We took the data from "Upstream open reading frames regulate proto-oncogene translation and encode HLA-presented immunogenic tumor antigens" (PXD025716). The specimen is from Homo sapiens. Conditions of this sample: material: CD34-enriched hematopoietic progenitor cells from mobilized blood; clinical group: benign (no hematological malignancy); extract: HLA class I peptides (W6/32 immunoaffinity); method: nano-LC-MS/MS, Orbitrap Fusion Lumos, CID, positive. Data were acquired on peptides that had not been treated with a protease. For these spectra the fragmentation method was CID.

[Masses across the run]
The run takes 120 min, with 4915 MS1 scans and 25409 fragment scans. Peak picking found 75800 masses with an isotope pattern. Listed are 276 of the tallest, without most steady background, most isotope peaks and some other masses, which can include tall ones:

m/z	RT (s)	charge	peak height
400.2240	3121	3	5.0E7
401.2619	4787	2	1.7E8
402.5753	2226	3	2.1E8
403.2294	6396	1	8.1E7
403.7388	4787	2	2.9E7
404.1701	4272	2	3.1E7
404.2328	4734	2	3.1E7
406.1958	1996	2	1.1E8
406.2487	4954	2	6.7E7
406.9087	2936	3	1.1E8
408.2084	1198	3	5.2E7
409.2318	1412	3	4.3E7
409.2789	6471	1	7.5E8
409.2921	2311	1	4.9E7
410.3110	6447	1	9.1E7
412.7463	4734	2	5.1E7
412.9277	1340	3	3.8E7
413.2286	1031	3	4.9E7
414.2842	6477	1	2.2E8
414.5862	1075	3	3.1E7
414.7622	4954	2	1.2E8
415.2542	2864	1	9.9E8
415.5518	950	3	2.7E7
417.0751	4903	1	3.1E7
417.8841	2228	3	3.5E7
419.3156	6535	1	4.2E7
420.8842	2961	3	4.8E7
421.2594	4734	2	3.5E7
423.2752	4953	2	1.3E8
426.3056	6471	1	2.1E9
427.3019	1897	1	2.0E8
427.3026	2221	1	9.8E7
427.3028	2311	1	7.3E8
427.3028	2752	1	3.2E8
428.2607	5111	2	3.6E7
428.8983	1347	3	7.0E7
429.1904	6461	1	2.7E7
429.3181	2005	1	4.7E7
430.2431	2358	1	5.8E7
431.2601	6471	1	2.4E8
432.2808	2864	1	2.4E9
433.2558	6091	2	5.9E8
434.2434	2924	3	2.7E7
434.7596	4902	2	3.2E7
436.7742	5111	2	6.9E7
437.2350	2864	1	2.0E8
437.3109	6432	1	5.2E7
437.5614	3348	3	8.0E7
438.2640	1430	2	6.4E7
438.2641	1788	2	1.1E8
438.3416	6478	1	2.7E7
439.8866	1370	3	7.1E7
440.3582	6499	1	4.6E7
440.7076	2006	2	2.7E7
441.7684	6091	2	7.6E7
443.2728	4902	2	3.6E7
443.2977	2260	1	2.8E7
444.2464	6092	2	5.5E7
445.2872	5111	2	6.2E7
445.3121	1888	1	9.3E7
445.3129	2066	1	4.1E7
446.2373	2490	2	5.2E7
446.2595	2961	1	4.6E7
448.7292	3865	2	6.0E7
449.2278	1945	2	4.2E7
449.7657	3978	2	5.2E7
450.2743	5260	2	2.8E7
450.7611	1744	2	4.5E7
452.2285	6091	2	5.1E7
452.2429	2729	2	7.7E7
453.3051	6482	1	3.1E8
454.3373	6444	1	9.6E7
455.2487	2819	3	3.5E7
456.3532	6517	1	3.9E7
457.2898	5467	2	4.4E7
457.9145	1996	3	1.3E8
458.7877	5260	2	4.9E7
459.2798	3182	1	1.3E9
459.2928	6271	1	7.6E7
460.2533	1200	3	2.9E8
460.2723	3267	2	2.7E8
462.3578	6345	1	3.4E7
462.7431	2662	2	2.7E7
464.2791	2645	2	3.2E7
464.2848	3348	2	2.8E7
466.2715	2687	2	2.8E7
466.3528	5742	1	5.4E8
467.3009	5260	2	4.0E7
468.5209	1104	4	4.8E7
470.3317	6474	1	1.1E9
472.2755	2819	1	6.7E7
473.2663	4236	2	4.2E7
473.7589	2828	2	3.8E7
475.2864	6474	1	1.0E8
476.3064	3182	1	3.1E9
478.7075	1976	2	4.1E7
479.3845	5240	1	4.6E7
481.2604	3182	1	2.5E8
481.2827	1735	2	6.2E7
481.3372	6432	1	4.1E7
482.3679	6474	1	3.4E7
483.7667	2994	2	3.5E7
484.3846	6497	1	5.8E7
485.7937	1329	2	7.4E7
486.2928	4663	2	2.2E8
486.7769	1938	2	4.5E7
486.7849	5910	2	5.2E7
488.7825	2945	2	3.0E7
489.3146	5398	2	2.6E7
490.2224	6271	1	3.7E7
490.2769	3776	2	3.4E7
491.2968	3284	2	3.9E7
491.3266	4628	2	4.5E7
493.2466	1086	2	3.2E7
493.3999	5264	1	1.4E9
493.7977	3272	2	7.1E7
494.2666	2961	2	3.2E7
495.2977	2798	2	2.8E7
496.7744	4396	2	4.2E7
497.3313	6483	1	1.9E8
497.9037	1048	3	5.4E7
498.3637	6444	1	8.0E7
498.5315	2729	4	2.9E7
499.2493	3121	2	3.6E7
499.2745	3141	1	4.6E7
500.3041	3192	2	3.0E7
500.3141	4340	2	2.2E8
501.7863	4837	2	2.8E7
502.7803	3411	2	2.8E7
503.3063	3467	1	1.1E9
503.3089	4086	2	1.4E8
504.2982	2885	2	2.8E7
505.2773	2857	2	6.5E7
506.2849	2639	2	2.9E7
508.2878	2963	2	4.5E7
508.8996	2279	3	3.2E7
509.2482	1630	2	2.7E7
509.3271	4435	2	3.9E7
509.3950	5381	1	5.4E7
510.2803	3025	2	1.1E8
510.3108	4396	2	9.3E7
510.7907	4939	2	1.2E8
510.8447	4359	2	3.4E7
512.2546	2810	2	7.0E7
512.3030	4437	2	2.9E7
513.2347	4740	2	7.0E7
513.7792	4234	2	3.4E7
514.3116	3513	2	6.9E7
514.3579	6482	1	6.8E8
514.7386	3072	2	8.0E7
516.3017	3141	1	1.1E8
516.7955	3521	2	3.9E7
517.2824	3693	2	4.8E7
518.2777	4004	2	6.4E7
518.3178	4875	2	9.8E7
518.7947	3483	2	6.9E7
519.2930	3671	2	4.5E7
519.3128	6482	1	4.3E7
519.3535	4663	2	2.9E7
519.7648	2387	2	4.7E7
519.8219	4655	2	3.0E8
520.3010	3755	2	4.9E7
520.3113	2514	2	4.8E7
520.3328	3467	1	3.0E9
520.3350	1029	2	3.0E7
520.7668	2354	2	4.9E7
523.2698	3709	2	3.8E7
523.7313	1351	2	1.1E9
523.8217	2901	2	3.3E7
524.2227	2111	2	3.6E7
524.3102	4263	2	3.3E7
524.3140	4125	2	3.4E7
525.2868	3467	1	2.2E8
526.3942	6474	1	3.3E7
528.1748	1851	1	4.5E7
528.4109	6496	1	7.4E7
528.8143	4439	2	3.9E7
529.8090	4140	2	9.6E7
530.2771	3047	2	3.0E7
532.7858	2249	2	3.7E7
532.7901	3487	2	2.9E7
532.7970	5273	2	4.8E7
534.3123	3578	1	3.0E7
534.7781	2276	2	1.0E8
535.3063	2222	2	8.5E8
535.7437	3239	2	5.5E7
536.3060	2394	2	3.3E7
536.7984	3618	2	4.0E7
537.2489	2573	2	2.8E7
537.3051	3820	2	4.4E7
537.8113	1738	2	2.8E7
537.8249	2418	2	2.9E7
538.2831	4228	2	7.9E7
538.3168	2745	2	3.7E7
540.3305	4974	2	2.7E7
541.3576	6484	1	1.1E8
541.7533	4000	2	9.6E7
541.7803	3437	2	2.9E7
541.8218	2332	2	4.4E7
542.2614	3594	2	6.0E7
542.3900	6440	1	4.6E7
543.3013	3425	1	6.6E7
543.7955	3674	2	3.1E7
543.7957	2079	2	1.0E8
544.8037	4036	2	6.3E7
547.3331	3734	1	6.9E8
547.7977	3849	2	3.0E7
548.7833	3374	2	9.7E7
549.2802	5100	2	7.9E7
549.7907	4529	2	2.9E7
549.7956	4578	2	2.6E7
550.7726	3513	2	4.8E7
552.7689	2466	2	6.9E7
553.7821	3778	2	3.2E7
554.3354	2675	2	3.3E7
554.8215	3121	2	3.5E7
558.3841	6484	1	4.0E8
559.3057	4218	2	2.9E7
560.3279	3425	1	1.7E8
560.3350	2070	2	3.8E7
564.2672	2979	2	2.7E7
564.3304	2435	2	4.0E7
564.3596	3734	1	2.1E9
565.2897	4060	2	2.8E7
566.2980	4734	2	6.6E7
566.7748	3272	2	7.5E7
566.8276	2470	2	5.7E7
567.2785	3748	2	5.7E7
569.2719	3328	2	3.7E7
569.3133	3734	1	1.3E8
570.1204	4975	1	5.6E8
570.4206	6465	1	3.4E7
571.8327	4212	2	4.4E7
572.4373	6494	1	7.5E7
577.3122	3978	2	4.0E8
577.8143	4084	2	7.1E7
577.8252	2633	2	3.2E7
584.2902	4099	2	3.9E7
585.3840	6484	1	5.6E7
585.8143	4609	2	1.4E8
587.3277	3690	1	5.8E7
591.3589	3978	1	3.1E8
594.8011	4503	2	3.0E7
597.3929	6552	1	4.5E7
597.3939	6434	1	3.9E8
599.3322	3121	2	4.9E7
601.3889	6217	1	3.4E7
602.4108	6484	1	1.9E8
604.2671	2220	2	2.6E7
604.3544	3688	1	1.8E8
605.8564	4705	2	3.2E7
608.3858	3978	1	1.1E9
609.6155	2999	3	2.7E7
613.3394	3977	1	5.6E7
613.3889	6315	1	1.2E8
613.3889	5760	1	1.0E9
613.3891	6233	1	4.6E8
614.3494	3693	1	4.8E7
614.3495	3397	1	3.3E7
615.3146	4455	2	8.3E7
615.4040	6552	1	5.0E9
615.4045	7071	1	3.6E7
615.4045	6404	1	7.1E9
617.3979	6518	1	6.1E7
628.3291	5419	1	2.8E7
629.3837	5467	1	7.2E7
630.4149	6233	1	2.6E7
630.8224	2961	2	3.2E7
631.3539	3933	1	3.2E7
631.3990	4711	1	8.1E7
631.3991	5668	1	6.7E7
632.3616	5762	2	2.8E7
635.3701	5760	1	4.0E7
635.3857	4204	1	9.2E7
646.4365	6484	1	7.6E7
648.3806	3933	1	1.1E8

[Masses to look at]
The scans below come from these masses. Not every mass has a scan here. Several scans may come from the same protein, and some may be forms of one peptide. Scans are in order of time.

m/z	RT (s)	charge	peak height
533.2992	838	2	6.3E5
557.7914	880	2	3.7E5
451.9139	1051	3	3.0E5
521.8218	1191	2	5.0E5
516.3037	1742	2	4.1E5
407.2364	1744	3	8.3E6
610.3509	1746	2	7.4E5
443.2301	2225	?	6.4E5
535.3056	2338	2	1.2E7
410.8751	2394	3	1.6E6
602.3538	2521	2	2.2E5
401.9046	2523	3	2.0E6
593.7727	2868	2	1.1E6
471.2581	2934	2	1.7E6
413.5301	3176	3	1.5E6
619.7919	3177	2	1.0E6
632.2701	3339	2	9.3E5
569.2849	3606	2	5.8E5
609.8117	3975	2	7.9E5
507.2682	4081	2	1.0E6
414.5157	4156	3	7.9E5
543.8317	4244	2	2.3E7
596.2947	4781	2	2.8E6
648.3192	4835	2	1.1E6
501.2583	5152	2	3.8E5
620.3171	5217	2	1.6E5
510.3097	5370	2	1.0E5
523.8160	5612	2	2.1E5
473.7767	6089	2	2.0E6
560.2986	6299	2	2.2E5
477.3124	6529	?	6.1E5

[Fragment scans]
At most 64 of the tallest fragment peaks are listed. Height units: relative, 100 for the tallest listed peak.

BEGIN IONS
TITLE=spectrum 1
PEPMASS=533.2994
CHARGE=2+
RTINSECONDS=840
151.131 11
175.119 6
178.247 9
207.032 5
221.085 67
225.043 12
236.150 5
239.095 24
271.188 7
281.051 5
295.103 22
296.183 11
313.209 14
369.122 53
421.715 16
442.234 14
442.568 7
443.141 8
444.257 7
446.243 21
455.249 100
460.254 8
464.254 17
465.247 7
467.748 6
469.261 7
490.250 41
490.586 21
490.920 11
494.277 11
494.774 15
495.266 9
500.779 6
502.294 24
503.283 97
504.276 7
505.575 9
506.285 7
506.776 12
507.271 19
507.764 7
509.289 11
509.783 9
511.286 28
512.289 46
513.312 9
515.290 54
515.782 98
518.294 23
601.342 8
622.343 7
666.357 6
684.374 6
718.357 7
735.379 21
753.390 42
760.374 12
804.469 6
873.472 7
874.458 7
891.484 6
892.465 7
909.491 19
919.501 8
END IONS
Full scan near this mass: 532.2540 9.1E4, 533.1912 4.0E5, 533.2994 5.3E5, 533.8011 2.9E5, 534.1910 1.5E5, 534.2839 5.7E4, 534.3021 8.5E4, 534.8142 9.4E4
Fragment ions: y_1 (175.119), y_6 (666.357), y_7 (753.390), y_8 (909.491), y_8(2+) (455.249), b_2 (313.209), b_8 (891.484), b_8(2+) (446.243), y_7-18 (735.379), y_8-17 (892.465), b_2-17 (296.183), b_8-18 (873.472), b_8-17 (874.458), RSLS internal (444.257)
Possible identities: {"RRSLSAYGR": "tentative", "RSLSAYGRR": "doubtful"}
More than one sequence is compatible with the scan.

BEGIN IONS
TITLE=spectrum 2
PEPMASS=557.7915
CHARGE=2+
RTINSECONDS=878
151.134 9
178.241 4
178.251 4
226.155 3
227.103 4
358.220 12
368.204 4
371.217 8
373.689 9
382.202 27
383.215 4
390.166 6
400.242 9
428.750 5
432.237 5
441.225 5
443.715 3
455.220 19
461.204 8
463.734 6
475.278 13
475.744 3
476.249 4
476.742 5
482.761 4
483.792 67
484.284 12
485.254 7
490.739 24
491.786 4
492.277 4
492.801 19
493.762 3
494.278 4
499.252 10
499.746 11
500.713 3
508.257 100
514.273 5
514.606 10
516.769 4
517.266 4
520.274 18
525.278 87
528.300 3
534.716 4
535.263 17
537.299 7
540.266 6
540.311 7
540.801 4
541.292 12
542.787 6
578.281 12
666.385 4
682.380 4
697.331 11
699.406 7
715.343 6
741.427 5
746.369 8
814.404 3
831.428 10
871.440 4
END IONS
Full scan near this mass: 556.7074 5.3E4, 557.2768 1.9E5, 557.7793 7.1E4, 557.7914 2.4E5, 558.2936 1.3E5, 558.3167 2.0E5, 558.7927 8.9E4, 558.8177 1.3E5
Fragment ions: y_5 (578.281), y_6 (715.343), y_7 (871.440), y_8(2+) (514.273), b_3 (400.242), b_4 (537.299), b_6(2+) (382.202), b_7(2+) (463.734), b_8(2+) (499.252), y_6-18 (697.331), b_3-17 (383.215), b_4-17 (520.274), b_6-17 (746.369), b_6-17(2+) (373.689), b_7-17(2+) (455.220), b_8-17(2+) (490.739), PEY internal (390.166), PEYA internal (461.204)
Possible identities: {"SRRHPEYAV": "confident"}
Protein: Albumin (ALB, P02769, Bos taurus), a common contaminant

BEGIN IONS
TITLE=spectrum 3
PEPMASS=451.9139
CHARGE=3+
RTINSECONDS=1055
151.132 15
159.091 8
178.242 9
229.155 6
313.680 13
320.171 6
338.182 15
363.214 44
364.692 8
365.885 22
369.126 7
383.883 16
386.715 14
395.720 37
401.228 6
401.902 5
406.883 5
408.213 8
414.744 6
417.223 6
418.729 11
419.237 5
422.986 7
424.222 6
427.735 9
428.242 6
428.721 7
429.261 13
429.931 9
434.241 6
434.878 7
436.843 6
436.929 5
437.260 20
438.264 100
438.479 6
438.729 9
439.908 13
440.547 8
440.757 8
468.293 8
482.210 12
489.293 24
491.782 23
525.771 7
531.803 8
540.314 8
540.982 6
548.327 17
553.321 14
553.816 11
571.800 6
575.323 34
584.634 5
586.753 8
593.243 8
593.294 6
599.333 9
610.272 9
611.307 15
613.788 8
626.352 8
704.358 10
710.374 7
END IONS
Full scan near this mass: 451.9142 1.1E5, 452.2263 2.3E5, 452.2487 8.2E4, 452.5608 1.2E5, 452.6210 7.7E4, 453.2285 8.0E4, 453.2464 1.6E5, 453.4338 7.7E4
Fragment ions: y_3 (489.293), y_4 (626.352), y_4(2+) (313.680), y_5(2+) (363.214), y_6(2+) (427.735), y_7(2+) (491.782), y_8(2+) (548.327), y_8(3+) (365.885), b_6(2+) (364.692), b_9(2+) (575.323), y_6-18(2+) (418.729), b_5-18 (611.307), b_6-18 (710.374), b_7-18(2+) (424.222), imm. W (159.091)
Possible identities: {"EEIKEVHKRW": "confident"}
Protein: Lysosomal-trafficking regulator (LYST, Q99698)

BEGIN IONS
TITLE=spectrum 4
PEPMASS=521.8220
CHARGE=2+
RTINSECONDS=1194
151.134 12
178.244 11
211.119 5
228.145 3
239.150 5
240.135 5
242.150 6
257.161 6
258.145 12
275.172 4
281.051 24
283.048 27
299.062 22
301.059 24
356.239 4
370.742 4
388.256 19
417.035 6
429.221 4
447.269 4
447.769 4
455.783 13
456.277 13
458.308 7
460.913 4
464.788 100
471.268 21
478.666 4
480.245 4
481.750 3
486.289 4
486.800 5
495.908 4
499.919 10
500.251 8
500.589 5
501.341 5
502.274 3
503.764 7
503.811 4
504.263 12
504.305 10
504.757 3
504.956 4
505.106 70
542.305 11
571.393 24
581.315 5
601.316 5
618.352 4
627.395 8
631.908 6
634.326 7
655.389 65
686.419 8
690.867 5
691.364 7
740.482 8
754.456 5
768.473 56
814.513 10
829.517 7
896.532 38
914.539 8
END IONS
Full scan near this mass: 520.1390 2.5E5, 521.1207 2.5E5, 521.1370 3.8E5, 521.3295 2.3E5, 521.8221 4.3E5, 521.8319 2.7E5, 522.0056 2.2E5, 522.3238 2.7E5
Fragment ions: y_2 (275.172), y_3 (388.256), y_4 (501.341), y_7 (829.517), b_4 (429.221), b_5 (542.305), b_6 (655.389), b_7 (768.473), b_8 (896.532), y_2-18 (257.161), y_2-17 (258.145), a_6 (627.395), a_7 (740.482)
Possible identities: {"GRSQLILQK": "confident"}
Protein: Tetratricopeptide repeat protein 21B (TTC21B, Q7Z4L5)
Likely also present: ARKDIVARL/2 at m/z 521.33, with b_2 (228.145), b_3 (356.239), y_4 (458.308), b_4 (471.268), y_5 (571.393), y_6 (686.419), b_7 (754.456), y_7 (814.513)

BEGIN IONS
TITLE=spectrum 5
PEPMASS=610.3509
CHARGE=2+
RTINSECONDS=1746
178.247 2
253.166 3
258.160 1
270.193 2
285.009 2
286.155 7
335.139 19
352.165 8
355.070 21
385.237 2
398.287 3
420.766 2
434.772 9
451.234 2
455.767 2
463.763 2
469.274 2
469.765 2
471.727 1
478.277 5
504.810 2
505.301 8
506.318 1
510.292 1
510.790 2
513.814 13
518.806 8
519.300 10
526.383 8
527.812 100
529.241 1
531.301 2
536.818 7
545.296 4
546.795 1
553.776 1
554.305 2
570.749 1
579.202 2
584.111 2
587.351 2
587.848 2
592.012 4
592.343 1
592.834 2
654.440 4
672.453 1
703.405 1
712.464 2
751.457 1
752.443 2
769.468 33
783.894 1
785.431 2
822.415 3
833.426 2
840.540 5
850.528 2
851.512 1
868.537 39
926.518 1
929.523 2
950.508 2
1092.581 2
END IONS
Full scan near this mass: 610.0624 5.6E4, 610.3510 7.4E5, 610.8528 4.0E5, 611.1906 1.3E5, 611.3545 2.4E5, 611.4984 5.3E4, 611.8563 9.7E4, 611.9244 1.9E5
Fragment ions: y_2 (352.165), y_3 (451.234), y_7 (822.415), y_8 (950.508), b_2 (270.193), b_3 (398.287), b_4 (526.383), b_6 (654.440), b_7 (769.468), b_7(2+) (385.237), b_8 (868.537), b_8(2+) (434.772), b_9(2+) (527.812), y_9-17(2+) (545.296), b_2-17 (253.166), b_7-18 (751.457), b_7-17 (752.443), b_8-18 (850.528), b_8-17 (851.512), b_9-18(2+) (518.806), b_9-17(2+) (519.300), a_8 (840.540), VW-28 internal (258.160), VW internal (286.155)
Possible identities: {"IRKKGADVWF": "confident"}
Protein: Protein S100-A8 (S100A8, P05109)

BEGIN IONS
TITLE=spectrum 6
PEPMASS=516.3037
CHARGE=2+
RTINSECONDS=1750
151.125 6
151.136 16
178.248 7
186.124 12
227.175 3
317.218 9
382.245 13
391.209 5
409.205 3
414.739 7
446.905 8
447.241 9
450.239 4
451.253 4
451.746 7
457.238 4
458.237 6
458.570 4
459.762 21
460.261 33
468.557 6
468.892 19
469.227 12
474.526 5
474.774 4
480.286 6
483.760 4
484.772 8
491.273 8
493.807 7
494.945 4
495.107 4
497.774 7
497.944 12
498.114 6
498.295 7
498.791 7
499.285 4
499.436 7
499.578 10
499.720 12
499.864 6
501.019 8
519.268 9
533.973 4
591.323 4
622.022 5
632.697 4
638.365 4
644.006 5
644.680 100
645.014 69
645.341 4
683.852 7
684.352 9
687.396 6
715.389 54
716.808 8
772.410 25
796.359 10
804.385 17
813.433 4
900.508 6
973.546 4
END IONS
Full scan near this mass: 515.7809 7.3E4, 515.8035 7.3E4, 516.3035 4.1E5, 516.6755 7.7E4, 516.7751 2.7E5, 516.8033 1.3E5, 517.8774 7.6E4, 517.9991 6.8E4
Fragment ions: y_3 (317.218), b_3 (391.209), b_4 (519.268), b_6 (715.389), b_7 (772.410), b_8 (900.508), a_4 (491.273), a_6 (687.396)
Possible identities: {"SRFQPVGKL": "fairly confident"}
Protein: Kinesin-like protein KIF21B (KIF21B, O75037)

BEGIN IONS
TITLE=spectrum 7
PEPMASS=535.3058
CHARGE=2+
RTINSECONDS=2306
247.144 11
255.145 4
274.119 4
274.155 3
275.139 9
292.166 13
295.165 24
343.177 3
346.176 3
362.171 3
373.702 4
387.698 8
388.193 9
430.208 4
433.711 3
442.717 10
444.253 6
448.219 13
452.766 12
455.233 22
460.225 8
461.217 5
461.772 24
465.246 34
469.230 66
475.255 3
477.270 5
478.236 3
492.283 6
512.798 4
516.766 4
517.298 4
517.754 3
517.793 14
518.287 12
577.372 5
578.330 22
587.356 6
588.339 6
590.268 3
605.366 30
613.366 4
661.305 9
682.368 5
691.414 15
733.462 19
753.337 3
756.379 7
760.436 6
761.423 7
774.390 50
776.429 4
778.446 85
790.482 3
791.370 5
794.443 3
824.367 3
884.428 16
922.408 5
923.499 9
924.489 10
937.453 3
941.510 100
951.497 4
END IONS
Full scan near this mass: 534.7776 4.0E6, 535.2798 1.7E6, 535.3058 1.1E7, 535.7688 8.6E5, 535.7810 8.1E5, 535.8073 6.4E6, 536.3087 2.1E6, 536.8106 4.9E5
Fragment ions: y_4 (465.246), y_5 (578.330), y_6 (691.414), y_7 (778.446), y_8 (941.510), b_2 (292.166), b_4 (492.283), b_5 (605.366), b_6 (733.462), b_7 (790.482), b_8(2+) (452.766), y_4-17 (448.219), y_7-18 (760.436), y_7-17 (761.423), y_8-18 (923.499), y_8-17 (924.489), b_2-18 (274.155), b_2-17 (275.139), b_3-17 (362.171), b_4-17 (475.255), b_5-18 (587.356), b_5-17 (588.339), b_8-17(2+) (444.253), a_5 (577.372), YSLI internal (477.270)
Possible identities: {"KYSLIKGNF": "confident"}
Protein: Protein S100-A8 (S100A8, P05109)
Likely also present: ALSDHHIYL/2 at m/z 534.78, with y_2 (295.165), b_6 (661.305), y_5 (682.368), b_7 (774.390), y_7 (884.428), b_8 (937.453)

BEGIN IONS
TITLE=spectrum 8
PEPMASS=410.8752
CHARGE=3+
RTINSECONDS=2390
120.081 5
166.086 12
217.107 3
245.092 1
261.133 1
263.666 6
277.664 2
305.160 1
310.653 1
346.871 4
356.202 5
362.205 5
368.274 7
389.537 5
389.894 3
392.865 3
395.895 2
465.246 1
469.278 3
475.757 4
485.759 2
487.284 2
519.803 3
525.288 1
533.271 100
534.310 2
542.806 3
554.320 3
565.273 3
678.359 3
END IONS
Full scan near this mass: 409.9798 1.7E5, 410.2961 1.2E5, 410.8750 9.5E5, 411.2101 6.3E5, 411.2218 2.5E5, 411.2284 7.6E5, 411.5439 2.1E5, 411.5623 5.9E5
Fragment ions: y_1 (166.086), b_8(2+) (475.757), b_9(2+) (533.271), imm. F (120.081)
Possible identities: {"ARIELHETDF": "tentative"}
Protein: Calcipressin-3 (RCAN3, Q9UKA8), if the peptide is right

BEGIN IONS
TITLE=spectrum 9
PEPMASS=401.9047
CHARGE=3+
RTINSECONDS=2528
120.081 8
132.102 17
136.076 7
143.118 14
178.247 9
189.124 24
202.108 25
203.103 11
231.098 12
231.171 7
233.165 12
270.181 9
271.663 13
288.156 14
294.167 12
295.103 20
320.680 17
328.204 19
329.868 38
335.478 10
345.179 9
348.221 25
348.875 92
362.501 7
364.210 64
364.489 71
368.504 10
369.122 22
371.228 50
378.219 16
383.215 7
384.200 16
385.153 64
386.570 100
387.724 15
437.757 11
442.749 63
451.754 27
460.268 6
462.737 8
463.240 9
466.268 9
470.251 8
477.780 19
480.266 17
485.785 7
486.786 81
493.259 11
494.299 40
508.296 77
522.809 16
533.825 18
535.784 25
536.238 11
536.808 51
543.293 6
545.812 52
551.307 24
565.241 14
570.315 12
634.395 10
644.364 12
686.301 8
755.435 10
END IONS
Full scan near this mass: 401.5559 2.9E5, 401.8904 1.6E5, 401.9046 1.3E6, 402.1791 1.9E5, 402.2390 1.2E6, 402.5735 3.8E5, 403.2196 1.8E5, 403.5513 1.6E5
Fragment ions: y_1 (132.102), y_2 (189.124), y_6 (634.395), y_9(2+) (533.825), b_2 (294.167), b_4 (570.315), b_6 (755.435), b_6(2+) (378.219), b_7(2+) (451.754), b_8(2+) (508.296), b_9(2+) (536.808), b_7-18(2+) (442.749), imm. F (120.081), imm. Y (136.076)
Possible identities: {"HRIYGKFLGL": "confident"}
Protein: Serine/threonine-protein phosphatase 2A 56 kDa regulatory subunit gamma isoform (PPP2R5C, Q13362) (or a close relative)

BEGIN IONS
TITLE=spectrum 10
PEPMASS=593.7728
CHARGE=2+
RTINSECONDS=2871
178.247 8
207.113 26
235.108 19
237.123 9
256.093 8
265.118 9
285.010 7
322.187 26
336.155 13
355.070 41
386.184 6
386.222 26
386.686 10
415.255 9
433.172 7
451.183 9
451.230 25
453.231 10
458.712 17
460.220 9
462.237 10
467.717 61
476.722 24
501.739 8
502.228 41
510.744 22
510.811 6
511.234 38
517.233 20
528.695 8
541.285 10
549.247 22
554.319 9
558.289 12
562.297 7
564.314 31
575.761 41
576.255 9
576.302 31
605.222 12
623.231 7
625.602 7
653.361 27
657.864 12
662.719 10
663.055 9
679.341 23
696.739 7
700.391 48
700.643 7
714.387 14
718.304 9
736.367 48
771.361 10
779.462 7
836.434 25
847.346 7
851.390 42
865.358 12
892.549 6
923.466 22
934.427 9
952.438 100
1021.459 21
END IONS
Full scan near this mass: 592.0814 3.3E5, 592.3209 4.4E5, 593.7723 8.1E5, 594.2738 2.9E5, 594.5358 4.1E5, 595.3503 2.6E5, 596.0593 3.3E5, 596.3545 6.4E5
Fragment ions: y_2 (322.187), y_3 (451.230), y_4 (564.314), y_5 (679.341), y_6 (736.367), y_7 (851.390), y_8 (952.438), y_8(2+) (476.722), b_2 (235.108), b_3 (336.155), b_4 (451.183), b_6 (623.231), b_8 (865.358), b_9 (1021.459), b_9(2+) (511.234), y_8-18 (934.427), y_8-18(2+) (467.717), y_9-18(2+) (549.247), b_4-18 (433.172), b_6-18 (605.222), b_7-18 (718.304), b_8-18 (847.346), b_9-18(2+) (502.228), a_2 (207.113), YT-28 internal (237.123), YT internal (265.118)
Possible identities: {"AYTDGDLERF": "confident"}
Protein: Multifunctional protein CAD (CAD, P27708)

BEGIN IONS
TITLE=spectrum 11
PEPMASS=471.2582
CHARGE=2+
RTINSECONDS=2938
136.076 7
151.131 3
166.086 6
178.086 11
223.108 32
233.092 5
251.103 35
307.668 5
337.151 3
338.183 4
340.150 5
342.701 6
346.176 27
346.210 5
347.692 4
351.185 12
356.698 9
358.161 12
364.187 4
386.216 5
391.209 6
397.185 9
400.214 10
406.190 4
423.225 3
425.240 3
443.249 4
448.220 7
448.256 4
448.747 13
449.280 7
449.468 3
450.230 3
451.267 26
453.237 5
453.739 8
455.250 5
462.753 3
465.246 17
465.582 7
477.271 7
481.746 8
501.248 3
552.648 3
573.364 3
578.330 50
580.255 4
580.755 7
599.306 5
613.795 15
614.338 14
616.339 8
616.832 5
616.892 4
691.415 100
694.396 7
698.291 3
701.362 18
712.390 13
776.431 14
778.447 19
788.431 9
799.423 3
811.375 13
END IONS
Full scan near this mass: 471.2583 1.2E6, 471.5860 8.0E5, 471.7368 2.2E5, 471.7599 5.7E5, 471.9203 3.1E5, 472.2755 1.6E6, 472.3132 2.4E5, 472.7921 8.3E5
Relative to scan 7, the neutral mass is about 128.10 Da lighter. The peaks in common include scan 7's y_4, y_5, y_6 and y_7. Shifted by that mass: scan 7's b_4 to 364.187 (b_3 here), b_5 to 477.271 (b_4 here).
Fragment ions: y_1 (166.086), y_3 (337.151), y_4 (465.246), y_5 (578.330), y_6 (691.415), y_6(2+) (346.210), y_7 (778.447), b_2 (251.103), b_3 (364.187), b_4 (477.271), b_7 (776.431), y_4-17 (448.220), b_2-18 (233.092), b_3-18 (346.176), a_2 (223.108), a_4 (449.280), imm. Y (136.076)
Possible identities: {"YSLIKGNF": "confident"}
Protein: Protein S100-A8 (S100A8, P05109)

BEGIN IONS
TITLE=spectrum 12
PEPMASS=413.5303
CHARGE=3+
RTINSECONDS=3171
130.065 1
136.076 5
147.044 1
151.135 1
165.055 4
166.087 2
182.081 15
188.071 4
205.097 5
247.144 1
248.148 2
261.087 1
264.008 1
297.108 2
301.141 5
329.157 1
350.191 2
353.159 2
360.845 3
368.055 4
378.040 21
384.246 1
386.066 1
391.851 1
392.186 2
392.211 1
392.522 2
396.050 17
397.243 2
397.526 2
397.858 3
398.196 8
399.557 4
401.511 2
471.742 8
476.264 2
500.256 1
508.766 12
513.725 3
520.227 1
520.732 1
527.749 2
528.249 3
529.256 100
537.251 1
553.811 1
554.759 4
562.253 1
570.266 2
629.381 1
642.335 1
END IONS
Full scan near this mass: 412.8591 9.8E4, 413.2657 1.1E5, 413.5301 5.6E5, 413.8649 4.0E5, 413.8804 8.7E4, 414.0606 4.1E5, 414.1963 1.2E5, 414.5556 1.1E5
Fragment ions: y_1 (182.081), y_2 (297.108), b_5(2+) (350.191), b_7(2+) (471.742), b_8(2+) (529.256), b_4-18(2+) (248.148), imm. Y (136.076)
Possible identities: {"KRMPWGWDY": "fairly confident"}
Protein: SWI/SNF-related matrix-associated actin-dependent regulator of chromatin subfamily A-like protein 1 (SMARCAL1, Q9NZC9)

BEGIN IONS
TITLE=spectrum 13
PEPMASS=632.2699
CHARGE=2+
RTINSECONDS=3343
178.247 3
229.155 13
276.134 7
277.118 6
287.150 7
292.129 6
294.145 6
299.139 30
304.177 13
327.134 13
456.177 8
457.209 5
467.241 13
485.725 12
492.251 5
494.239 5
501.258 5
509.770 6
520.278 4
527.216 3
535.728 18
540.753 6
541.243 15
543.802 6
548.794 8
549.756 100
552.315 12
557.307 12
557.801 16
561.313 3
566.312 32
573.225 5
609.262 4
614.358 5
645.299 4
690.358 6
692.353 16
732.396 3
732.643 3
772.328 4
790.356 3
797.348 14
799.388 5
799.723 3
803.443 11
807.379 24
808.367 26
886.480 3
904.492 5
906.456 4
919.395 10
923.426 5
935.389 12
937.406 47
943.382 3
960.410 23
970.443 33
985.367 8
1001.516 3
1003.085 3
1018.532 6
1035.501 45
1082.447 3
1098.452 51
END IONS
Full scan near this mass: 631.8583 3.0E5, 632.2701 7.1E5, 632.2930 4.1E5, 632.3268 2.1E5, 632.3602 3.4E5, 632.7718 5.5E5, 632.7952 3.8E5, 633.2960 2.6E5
Fragment ions: y_5 (645.299), y_6 (808.367), y_7 (937.406), b_2 (327.134), b_3 (456.177), b_7 (985.367), b_8 (1098.452), y_6-18 (790.356), y_7-18 (919.395), a_2 (299.139)
Possible identities: {"YYEYNHDLF": "confident"}
Protein: Protein salvador homolog 1 (SAV1, Q9H4B6)
Likely also present: FRYPQDYQF/2 at m/z 632.29, with y_2 (294.145), b_2 (304.177), y_3 (457.209), b_3 (467.241), b_5 (692.353), y_6 (797.348), b_6 (807.379), y_7 (960.410), b_7 (970.443)

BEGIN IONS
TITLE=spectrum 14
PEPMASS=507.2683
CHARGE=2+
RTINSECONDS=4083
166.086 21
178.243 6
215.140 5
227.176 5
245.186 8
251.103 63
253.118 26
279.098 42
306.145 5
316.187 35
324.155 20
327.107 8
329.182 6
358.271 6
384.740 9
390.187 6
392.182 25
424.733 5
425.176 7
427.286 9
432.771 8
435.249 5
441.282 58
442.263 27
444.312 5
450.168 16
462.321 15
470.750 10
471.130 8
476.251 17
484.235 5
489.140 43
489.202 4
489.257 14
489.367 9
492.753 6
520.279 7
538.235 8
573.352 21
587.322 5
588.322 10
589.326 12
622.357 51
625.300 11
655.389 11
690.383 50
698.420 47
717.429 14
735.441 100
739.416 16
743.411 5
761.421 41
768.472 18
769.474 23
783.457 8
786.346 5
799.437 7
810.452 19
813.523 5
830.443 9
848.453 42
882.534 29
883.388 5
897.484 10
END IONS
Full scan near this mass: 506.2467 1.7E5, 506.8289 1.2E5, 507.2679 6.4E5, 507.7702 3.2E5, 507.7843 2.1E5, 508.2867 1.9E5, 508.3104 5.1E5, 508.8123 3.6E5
Fragment ions: y_1 (166.086), y_2 (253.118), y_3 (324.155), y_6 (622.357), y_7 (735.441), b_2 (279.098), b_3 (392.182), b_4 (520.279), b_6 (690.383), b_7 (761.421), b_8 (848.453), b_8(2+) (424.733), y_3-18 (306.145), y_5-18 (476.251), y_7-18 (717.429), b_7-18 (743.411), b_8-18 (830.443), a_2 (251.103), GLAS internal (329.182)
Possible identities: {"DYLKGLASF": "confident"}
Protein: Lysosomal-trafficking regulator (LYST, Q99698)

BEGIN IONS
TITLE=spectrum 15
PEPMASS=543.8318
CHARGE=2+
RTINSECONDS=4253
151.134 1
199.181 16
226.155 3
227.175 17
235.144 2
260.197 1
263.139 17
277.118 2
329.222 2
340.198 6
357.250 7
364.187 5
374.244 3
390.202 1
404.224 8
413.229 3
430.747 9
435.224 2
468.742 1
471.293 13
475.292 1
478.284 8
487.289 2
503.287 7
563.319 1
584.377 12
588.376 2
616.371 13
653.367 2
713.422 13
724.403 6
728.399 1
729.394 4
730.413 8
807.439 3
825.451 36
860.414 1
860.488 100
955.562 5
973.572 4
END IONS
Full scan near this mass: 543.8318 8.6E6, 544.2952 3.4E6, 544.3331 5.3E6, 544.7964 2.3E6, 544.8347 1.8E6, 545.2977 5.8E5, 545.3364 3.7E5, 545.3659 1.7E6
Fragment ions: y_2 (260.197), y_3 (357.250), y_4 (471.293), y_5 (584.377), y_6 (713.422), y_7 (860.488), y_7(2+) (430.747), y_8 (973.572), y_8(2+) (487.289), b_2 (227.175), b_3 (374.244), b_4 (503.287), b_5 (616.371), b_6 (730.413), b_8 (955.562), b_8(2+) (478.284), a_2 (199.181), a_4 (475.292), a_5 (588.376), PK internal (226.155), FE internal (277.118), NPK internal (340.198), LFE internal (390.202)
Possible identities: {"ILFEINPKL": "confident"}
Protein: ATP-binding cassette sub-family A member 13 (ABCA13, Q86UQ4)
Likely also present: YVPPPVATPF/2 at m/z 544.30, with b_2 (263.139), y_3 (364.187), y_4 (435.224), b_6 (653.367), b_7 (724.403), y_7 (728.399), b_8 (825.451)

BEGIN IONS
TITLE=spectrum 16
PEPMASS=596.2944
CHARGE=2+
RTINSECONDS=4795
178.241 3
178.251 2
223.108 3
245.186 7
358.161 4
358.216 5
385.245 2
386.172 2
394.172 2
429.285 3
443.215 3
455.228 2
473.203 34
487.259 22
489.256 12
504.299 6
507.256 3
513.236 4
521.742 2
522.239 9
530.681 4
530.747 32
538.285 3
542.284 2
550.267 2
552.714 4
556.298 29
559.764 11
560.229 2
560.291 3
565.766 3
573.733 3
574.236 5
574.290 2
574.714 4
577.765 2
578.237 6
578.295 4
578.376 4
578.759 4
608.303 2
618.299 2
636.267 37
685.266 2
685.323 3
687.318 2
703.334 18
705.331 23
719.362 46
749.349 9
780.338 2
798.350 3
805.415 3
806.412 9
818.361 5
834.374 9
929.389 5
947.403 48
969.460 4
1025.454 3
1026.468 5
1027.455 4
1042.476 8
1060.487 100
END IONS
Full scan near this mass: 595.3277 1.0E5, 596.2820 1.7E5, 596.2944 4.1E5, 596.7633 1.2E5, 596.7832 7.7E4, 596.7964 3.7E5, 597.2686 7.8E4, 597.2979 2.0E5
Fragment ions: y_2 (245.186), y_4 (489.256), y_5 (618.299), y_6 (705.331), y_7 (834.374), b_3 (358.216), b_4 (487.259), b_5 (574.290), b_6 (703.334), b_7 (818.361), b_8 (947.403), b_9 (1060.487), y_6-18 (687.318), b_6-18 (685.323), b_8-18 (929.389), b_9-18 (1042.476), DEL internal (358.161)
Possible identities: {"MLLESEDELL": "confident"}
Protein: Matrin-3 (MATR3, P43243)

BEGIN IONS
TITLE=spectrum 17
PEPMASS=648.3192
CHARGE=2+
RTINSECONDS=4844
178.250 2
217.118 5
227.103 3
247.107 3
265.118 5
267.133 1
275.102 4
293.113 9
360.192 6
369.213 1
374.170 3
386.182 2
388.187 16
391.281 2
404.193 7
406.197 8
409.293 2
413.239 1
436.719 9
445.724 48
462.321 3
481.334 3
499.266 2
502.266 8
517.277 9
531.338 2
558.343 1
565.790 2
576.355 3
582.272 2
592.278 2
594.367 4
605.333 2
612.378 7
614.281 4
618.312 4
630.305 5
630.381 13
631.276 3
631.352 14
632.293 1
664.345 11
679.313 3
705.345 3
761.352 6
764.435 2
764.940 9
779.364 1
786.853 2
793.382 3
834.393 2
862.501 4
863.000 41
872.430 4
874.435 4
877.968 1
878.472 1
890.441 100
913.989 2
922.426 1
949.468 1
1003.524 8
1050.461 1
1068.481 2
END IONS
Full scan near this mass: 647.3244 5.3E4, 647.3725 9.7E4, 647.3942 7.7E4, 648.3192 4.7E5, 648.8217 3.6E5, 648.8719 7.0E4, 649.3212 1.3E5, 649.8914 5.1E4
Fragment ions: y_2 (267.133), y_3 (404.193), y_4 (517.277), y_5 (664.345), y_6 (793.382), y_7 (890.441), y_7(2+) (445.724), y_8 (1003.524), y_8(2+) (502.266), b_2 (293.113), b_3 (406.197), b_5 (632.293), b_6 (779.364), y_3-18 (386.182), y_4-18 (499.266), y_7-18 (872.430), y_7-18(2+) (436.719), b_2-18 (275.102), b_3-18 (388.187), b_5-18 (614.281), b_6-18 (761.352), b_7-18 (874.435), a_2 (265.118), PE internal (227.103), PEF internal (374.170)
Possible identities: {"EYLPEFLHTF": "confident"}
Protein: ATP-binding cassette sub-family A member 13 (ABCA13, Q86UQ4)

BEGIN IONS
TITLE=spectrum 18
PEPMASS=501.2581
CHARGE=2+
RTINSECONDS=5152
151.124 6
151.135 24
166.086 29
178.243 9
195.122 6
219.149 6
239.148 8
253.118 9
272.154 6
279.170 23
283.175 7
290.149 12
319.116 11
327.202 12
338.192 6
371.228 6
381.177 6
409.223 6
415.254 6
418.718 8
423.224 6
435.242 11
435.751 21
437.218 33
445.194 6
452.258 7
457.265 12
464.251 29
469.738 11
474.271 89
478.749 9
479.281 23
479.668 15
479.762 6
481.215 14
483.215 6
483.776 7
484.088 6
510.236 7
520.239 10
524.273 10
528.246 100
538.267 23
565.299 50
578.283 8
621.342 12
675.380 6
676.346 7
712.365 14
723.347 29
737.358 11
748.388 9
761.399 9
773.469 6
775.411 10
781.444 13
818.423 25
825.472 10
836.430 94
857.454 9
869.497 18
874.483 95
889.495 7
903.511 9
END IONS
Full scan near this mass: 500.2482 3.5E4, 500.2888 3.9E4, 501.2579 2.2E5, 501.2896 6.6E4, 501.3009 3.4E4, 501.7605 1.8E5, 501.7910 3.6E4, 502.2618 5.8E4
Fragment ions: y_1 (166.086), y_2 (279.170), y_4 (464.251), y_5 (565.299), y_6 (712.365), b_3 (290.149), b_4 (437.218), b_5 (538.267), b_7 (723.347), b_8 (836.430), b_8-18 (818.423), a_4 (409.223)
Possible identities: {"AAFFTGQIF": "confident"}
Protein: Krev interaction trapped protein 1 (KRIT1, O00522)

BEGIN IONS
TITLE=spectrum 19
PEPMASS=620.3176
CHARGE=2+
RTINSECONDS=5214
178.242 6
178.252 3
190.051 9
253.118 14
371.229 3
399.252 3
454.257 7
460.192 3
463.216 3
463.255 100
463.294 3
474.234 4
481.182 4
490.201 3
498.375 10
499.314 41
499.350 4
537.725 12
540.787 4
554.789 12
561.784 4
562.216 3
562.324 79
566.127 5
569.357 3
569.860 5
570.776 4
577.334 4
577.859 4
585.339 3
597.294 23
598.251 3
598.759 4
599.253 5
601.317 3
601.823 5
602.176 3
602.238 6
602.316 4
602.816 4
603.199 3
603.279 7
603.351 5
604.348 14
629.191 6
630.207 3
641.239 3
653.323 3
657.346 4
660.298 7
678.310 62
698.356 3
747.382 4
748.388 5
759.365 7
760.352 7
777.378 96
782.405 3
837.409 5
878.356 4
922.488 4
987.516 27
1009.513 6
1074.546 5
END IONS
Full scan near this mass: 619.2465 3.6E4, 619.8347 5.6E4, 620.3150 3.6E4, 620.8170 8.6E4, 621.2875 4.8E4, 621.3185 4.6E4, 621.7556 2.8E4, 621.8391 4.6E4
Fragment ions: y_2 (253.118), y_4 (463.255), y_5 (562.324), y_7 (748.388), b_6 (678.310), b_7 (777.378), b_9 (987.516), b_10 (1074.546), b_4-18 (474.234), b_6-18 (660.298), b_7-18 (759.365), b_7-17 (760.352)
Possible identities: {"NYTIGEVPISF": "confident"}
Protein: Dolichol-phosphate mannosyltransferase subunit 1 (DPM1, O60762)

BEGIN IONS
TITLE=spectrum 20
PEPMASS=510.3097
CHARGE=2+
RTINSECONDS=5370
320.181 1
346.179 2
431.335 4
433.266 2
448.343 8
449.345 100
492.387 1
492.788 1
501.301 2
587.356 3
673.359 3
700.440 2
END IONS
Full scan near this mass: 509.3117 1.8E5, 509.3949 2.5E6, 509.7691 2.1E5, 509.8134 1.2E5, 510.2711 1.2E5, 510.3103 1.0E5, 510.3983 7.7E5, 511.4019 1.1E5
Fragment ions: y_3 (320.181), y_4 (433.266), b_5 (587.356), b_6 (700.440), p-18(2+) (501.301)
Possible identities: {"FLNIVLTTV": "fairly confident"}
Protein: ATP-binding cassette sub-family A member 13 (ABCA13, Q86UQ4)

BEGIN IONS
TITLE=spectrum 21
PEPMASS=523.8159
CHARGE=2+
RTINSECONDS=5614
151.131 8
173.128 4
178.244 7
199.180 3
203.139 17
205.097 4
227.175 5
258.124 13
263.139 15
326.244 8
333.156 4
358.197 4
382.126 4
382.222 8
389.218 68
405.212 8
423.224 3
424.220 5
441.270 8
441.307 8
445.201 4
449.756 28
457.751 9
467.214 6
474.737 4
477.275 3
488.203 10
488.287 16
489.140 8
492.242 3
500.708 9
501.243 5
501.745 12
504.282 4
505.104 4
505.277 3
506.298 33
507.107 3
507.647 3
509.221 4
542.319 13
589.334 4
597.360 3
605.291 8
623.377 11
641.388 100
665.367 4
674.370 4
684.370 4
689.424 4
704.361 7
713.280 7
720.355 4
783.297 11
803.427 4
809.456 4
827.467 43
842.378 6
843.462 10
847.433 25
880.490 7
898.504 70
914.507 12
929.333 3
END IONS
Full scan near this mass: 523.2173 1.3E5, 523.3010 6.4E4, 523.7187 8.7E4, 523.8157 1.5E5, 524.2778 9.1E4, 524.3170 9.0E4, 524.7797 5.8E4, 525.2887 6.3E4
Fragment ions: nothing assigned
Possible identities: not identified

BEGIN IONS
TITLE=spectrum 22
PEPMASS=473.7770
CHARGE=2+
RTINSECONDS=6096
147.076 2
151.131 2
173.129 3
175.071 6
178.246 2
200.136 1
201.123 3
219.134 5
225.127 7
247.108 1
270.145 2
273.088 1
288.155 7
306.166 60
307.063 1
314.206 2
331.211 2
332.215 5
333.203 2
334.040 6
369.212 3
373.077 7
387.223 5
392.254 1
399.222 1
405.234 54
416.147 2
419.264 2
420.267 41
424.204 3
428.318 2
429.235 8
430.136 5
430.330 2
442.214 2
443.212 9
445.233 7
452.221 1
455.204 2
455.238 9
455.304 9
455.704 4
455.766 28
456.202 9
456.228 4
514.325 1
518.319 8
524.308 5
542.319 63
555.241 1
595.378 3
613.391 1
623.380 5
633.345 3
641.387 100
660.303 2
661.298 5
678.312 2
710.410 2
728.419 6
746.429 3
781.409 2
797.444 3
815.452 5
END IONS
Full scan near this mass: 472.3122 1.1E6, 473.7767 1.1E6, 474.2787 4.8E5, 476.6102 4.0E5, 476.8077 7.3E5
Fragment ions: y_2 (219.134), y_3 (306.166), y_4 (405.234), y_5 (518.319), y_6 (633.345), y_7 (746.429), b_2 (201.123), b_3 (314.206), b_4 (429.235), b_5 (542.319), b_6 (641.387), b_7 (728.419), b_8 (815.452), y_3-18 (288.155), y_4-18 (387.223), b_5-18 (524.308), b_6-18 (623.380), b_7-18 (710.410), b_8-18 (797.444), a_2 (173.129), a_5 (514.325), a_6 (613.391), SS-28 internal (147.076), SS internal (175.071)
Possible identities: {"SLLDIVSSL": "confident"}
Protein: ATP-binding cassette sub-family A member 13 (ABCA13, Q86UQ4)

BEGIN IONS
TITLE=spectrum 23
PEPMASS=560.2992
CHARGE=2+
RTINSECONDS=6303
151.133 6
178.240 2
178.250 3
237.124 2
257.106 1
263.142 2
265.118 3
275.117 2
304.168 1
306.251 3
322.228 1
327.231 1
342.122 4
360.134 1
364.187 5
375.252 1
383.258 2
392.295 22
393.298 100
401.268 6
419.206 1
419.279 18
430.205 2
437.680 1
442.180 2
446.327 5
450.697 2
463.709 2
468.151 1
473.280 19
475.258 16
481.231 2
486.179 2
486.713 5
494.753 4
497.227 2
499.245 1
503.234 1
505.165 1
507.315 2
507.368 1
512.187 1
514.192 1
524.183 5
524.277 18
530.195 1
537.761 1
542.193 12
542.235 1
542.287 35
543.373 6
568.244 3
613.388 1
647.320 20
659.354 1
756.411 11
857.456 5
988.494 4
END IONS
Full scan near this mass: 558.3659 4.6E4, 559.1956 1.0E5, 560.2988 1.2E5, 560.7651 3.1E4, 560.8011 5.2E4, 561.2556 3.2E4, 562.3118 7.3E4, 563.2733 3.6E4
Fragment ions: y_2 (263.142), y_4 (473.280), y_5 (659.354), y_6 (756.411), b_2 (265.118), b_3 (364.187), b_5 (647.320), b_7 (857.456), b_8 (988.494), a_2 (237.124)
Possible identities: {"TYVPWPLML": "confident"}
Protein: tRNA wybutosine-synthesizing protein 4 (LCMT2, O60294)

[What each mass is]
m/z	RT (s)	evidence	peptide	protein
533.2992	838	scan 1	RRSLSAYGR (uncertain)	-
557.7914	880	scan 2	SRRHPEYAV	ALB of Bos taurus, a contaminant
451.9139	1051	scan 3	EEIKEVHKRW	LYST
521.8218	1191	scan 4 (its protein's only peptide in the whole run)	GRSQLILQK	TTC21B (rests on one peptide)
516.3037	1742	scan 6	SRFQPVGKL	KIF21B
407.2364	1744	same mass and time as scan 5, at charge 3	IRKKGADVWF	S100A8
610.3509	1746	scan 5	IRKKGADVWF	S100A8
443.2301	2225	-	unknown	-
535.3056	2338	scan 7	KYSLIKGNF	S100A8
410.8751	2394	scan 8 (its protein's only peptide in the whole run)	ARIELHETDF (uncertain)	RCAN3, if the peptide is right (rests on one peptide)
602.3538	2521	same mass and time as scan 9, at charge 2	HRIYGKFLGL	PPP2R5C (or a close relative)
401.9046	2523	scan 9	HRIYGKFLGL	PPP2R5C (or a close relative)
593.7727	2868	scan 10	AYTDGDLERF	CAD
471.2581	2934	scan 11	YSLIKGNF	S100A8
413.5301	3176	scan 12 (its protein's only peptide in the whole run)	KRMPWGWDY	SMARCAL1 (rests on one peptide)
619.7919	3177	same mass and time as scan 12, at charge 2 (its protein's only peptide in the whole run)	KRMPWGWDY	SMARCAL1 (rests on one peptide)
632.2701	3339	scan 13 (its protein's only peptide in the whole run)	YYEYNHDLF	SAV1 (rests on one peptide)
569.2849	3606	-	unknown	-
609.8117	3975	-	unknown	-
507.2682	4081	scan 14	DYLKGLASF	LYST
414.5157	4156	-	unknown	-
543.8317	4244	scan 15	ILFEINPKL	ABCA13
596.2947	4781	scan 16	MLLESEDELL	MATR3
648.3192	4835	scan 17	EYLPEFLHTF	ABCA13
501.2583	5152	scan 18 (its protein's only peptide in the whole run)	AAFFTGQIF	KRIT1 (rests on one peptide)
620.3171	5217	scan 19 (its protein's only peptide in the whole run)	NYTIGEVPISF	DPM1 (rests on one peptide)
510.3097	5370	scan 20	FLNIVLTTV	ABCA13
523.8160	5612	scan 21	unknown	-
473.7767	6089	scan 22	SLLDIVSSL	ABCA13
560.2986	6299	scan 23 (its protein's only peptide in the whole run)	TYVPWPLML	LCMT2 (rests on one peptide)
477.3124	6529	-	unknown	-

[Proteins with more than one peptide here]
- Scans 3 and 14: 2 peptides of Lysosomal-trafficking regulator (LYST, Q99698). These scans cover residues 2228-2236 and 3070-3079 of its 3801 residues.
- Scans 5, 7 and 11: 3 peptides of Protein S100-A8 (S100A8, P05109). These scans cover residues 18-26 and 46-55 of its 93 residues.
- Scans 15, 17, 20 and 22: 4 peptides of ATP-binding cassette sub-family A member 13 (ABCA13, Q86UQ4). These scans cover residues 826-834, 1469-1477, 3185-3193 and 3205-3214 of its 5058 residues.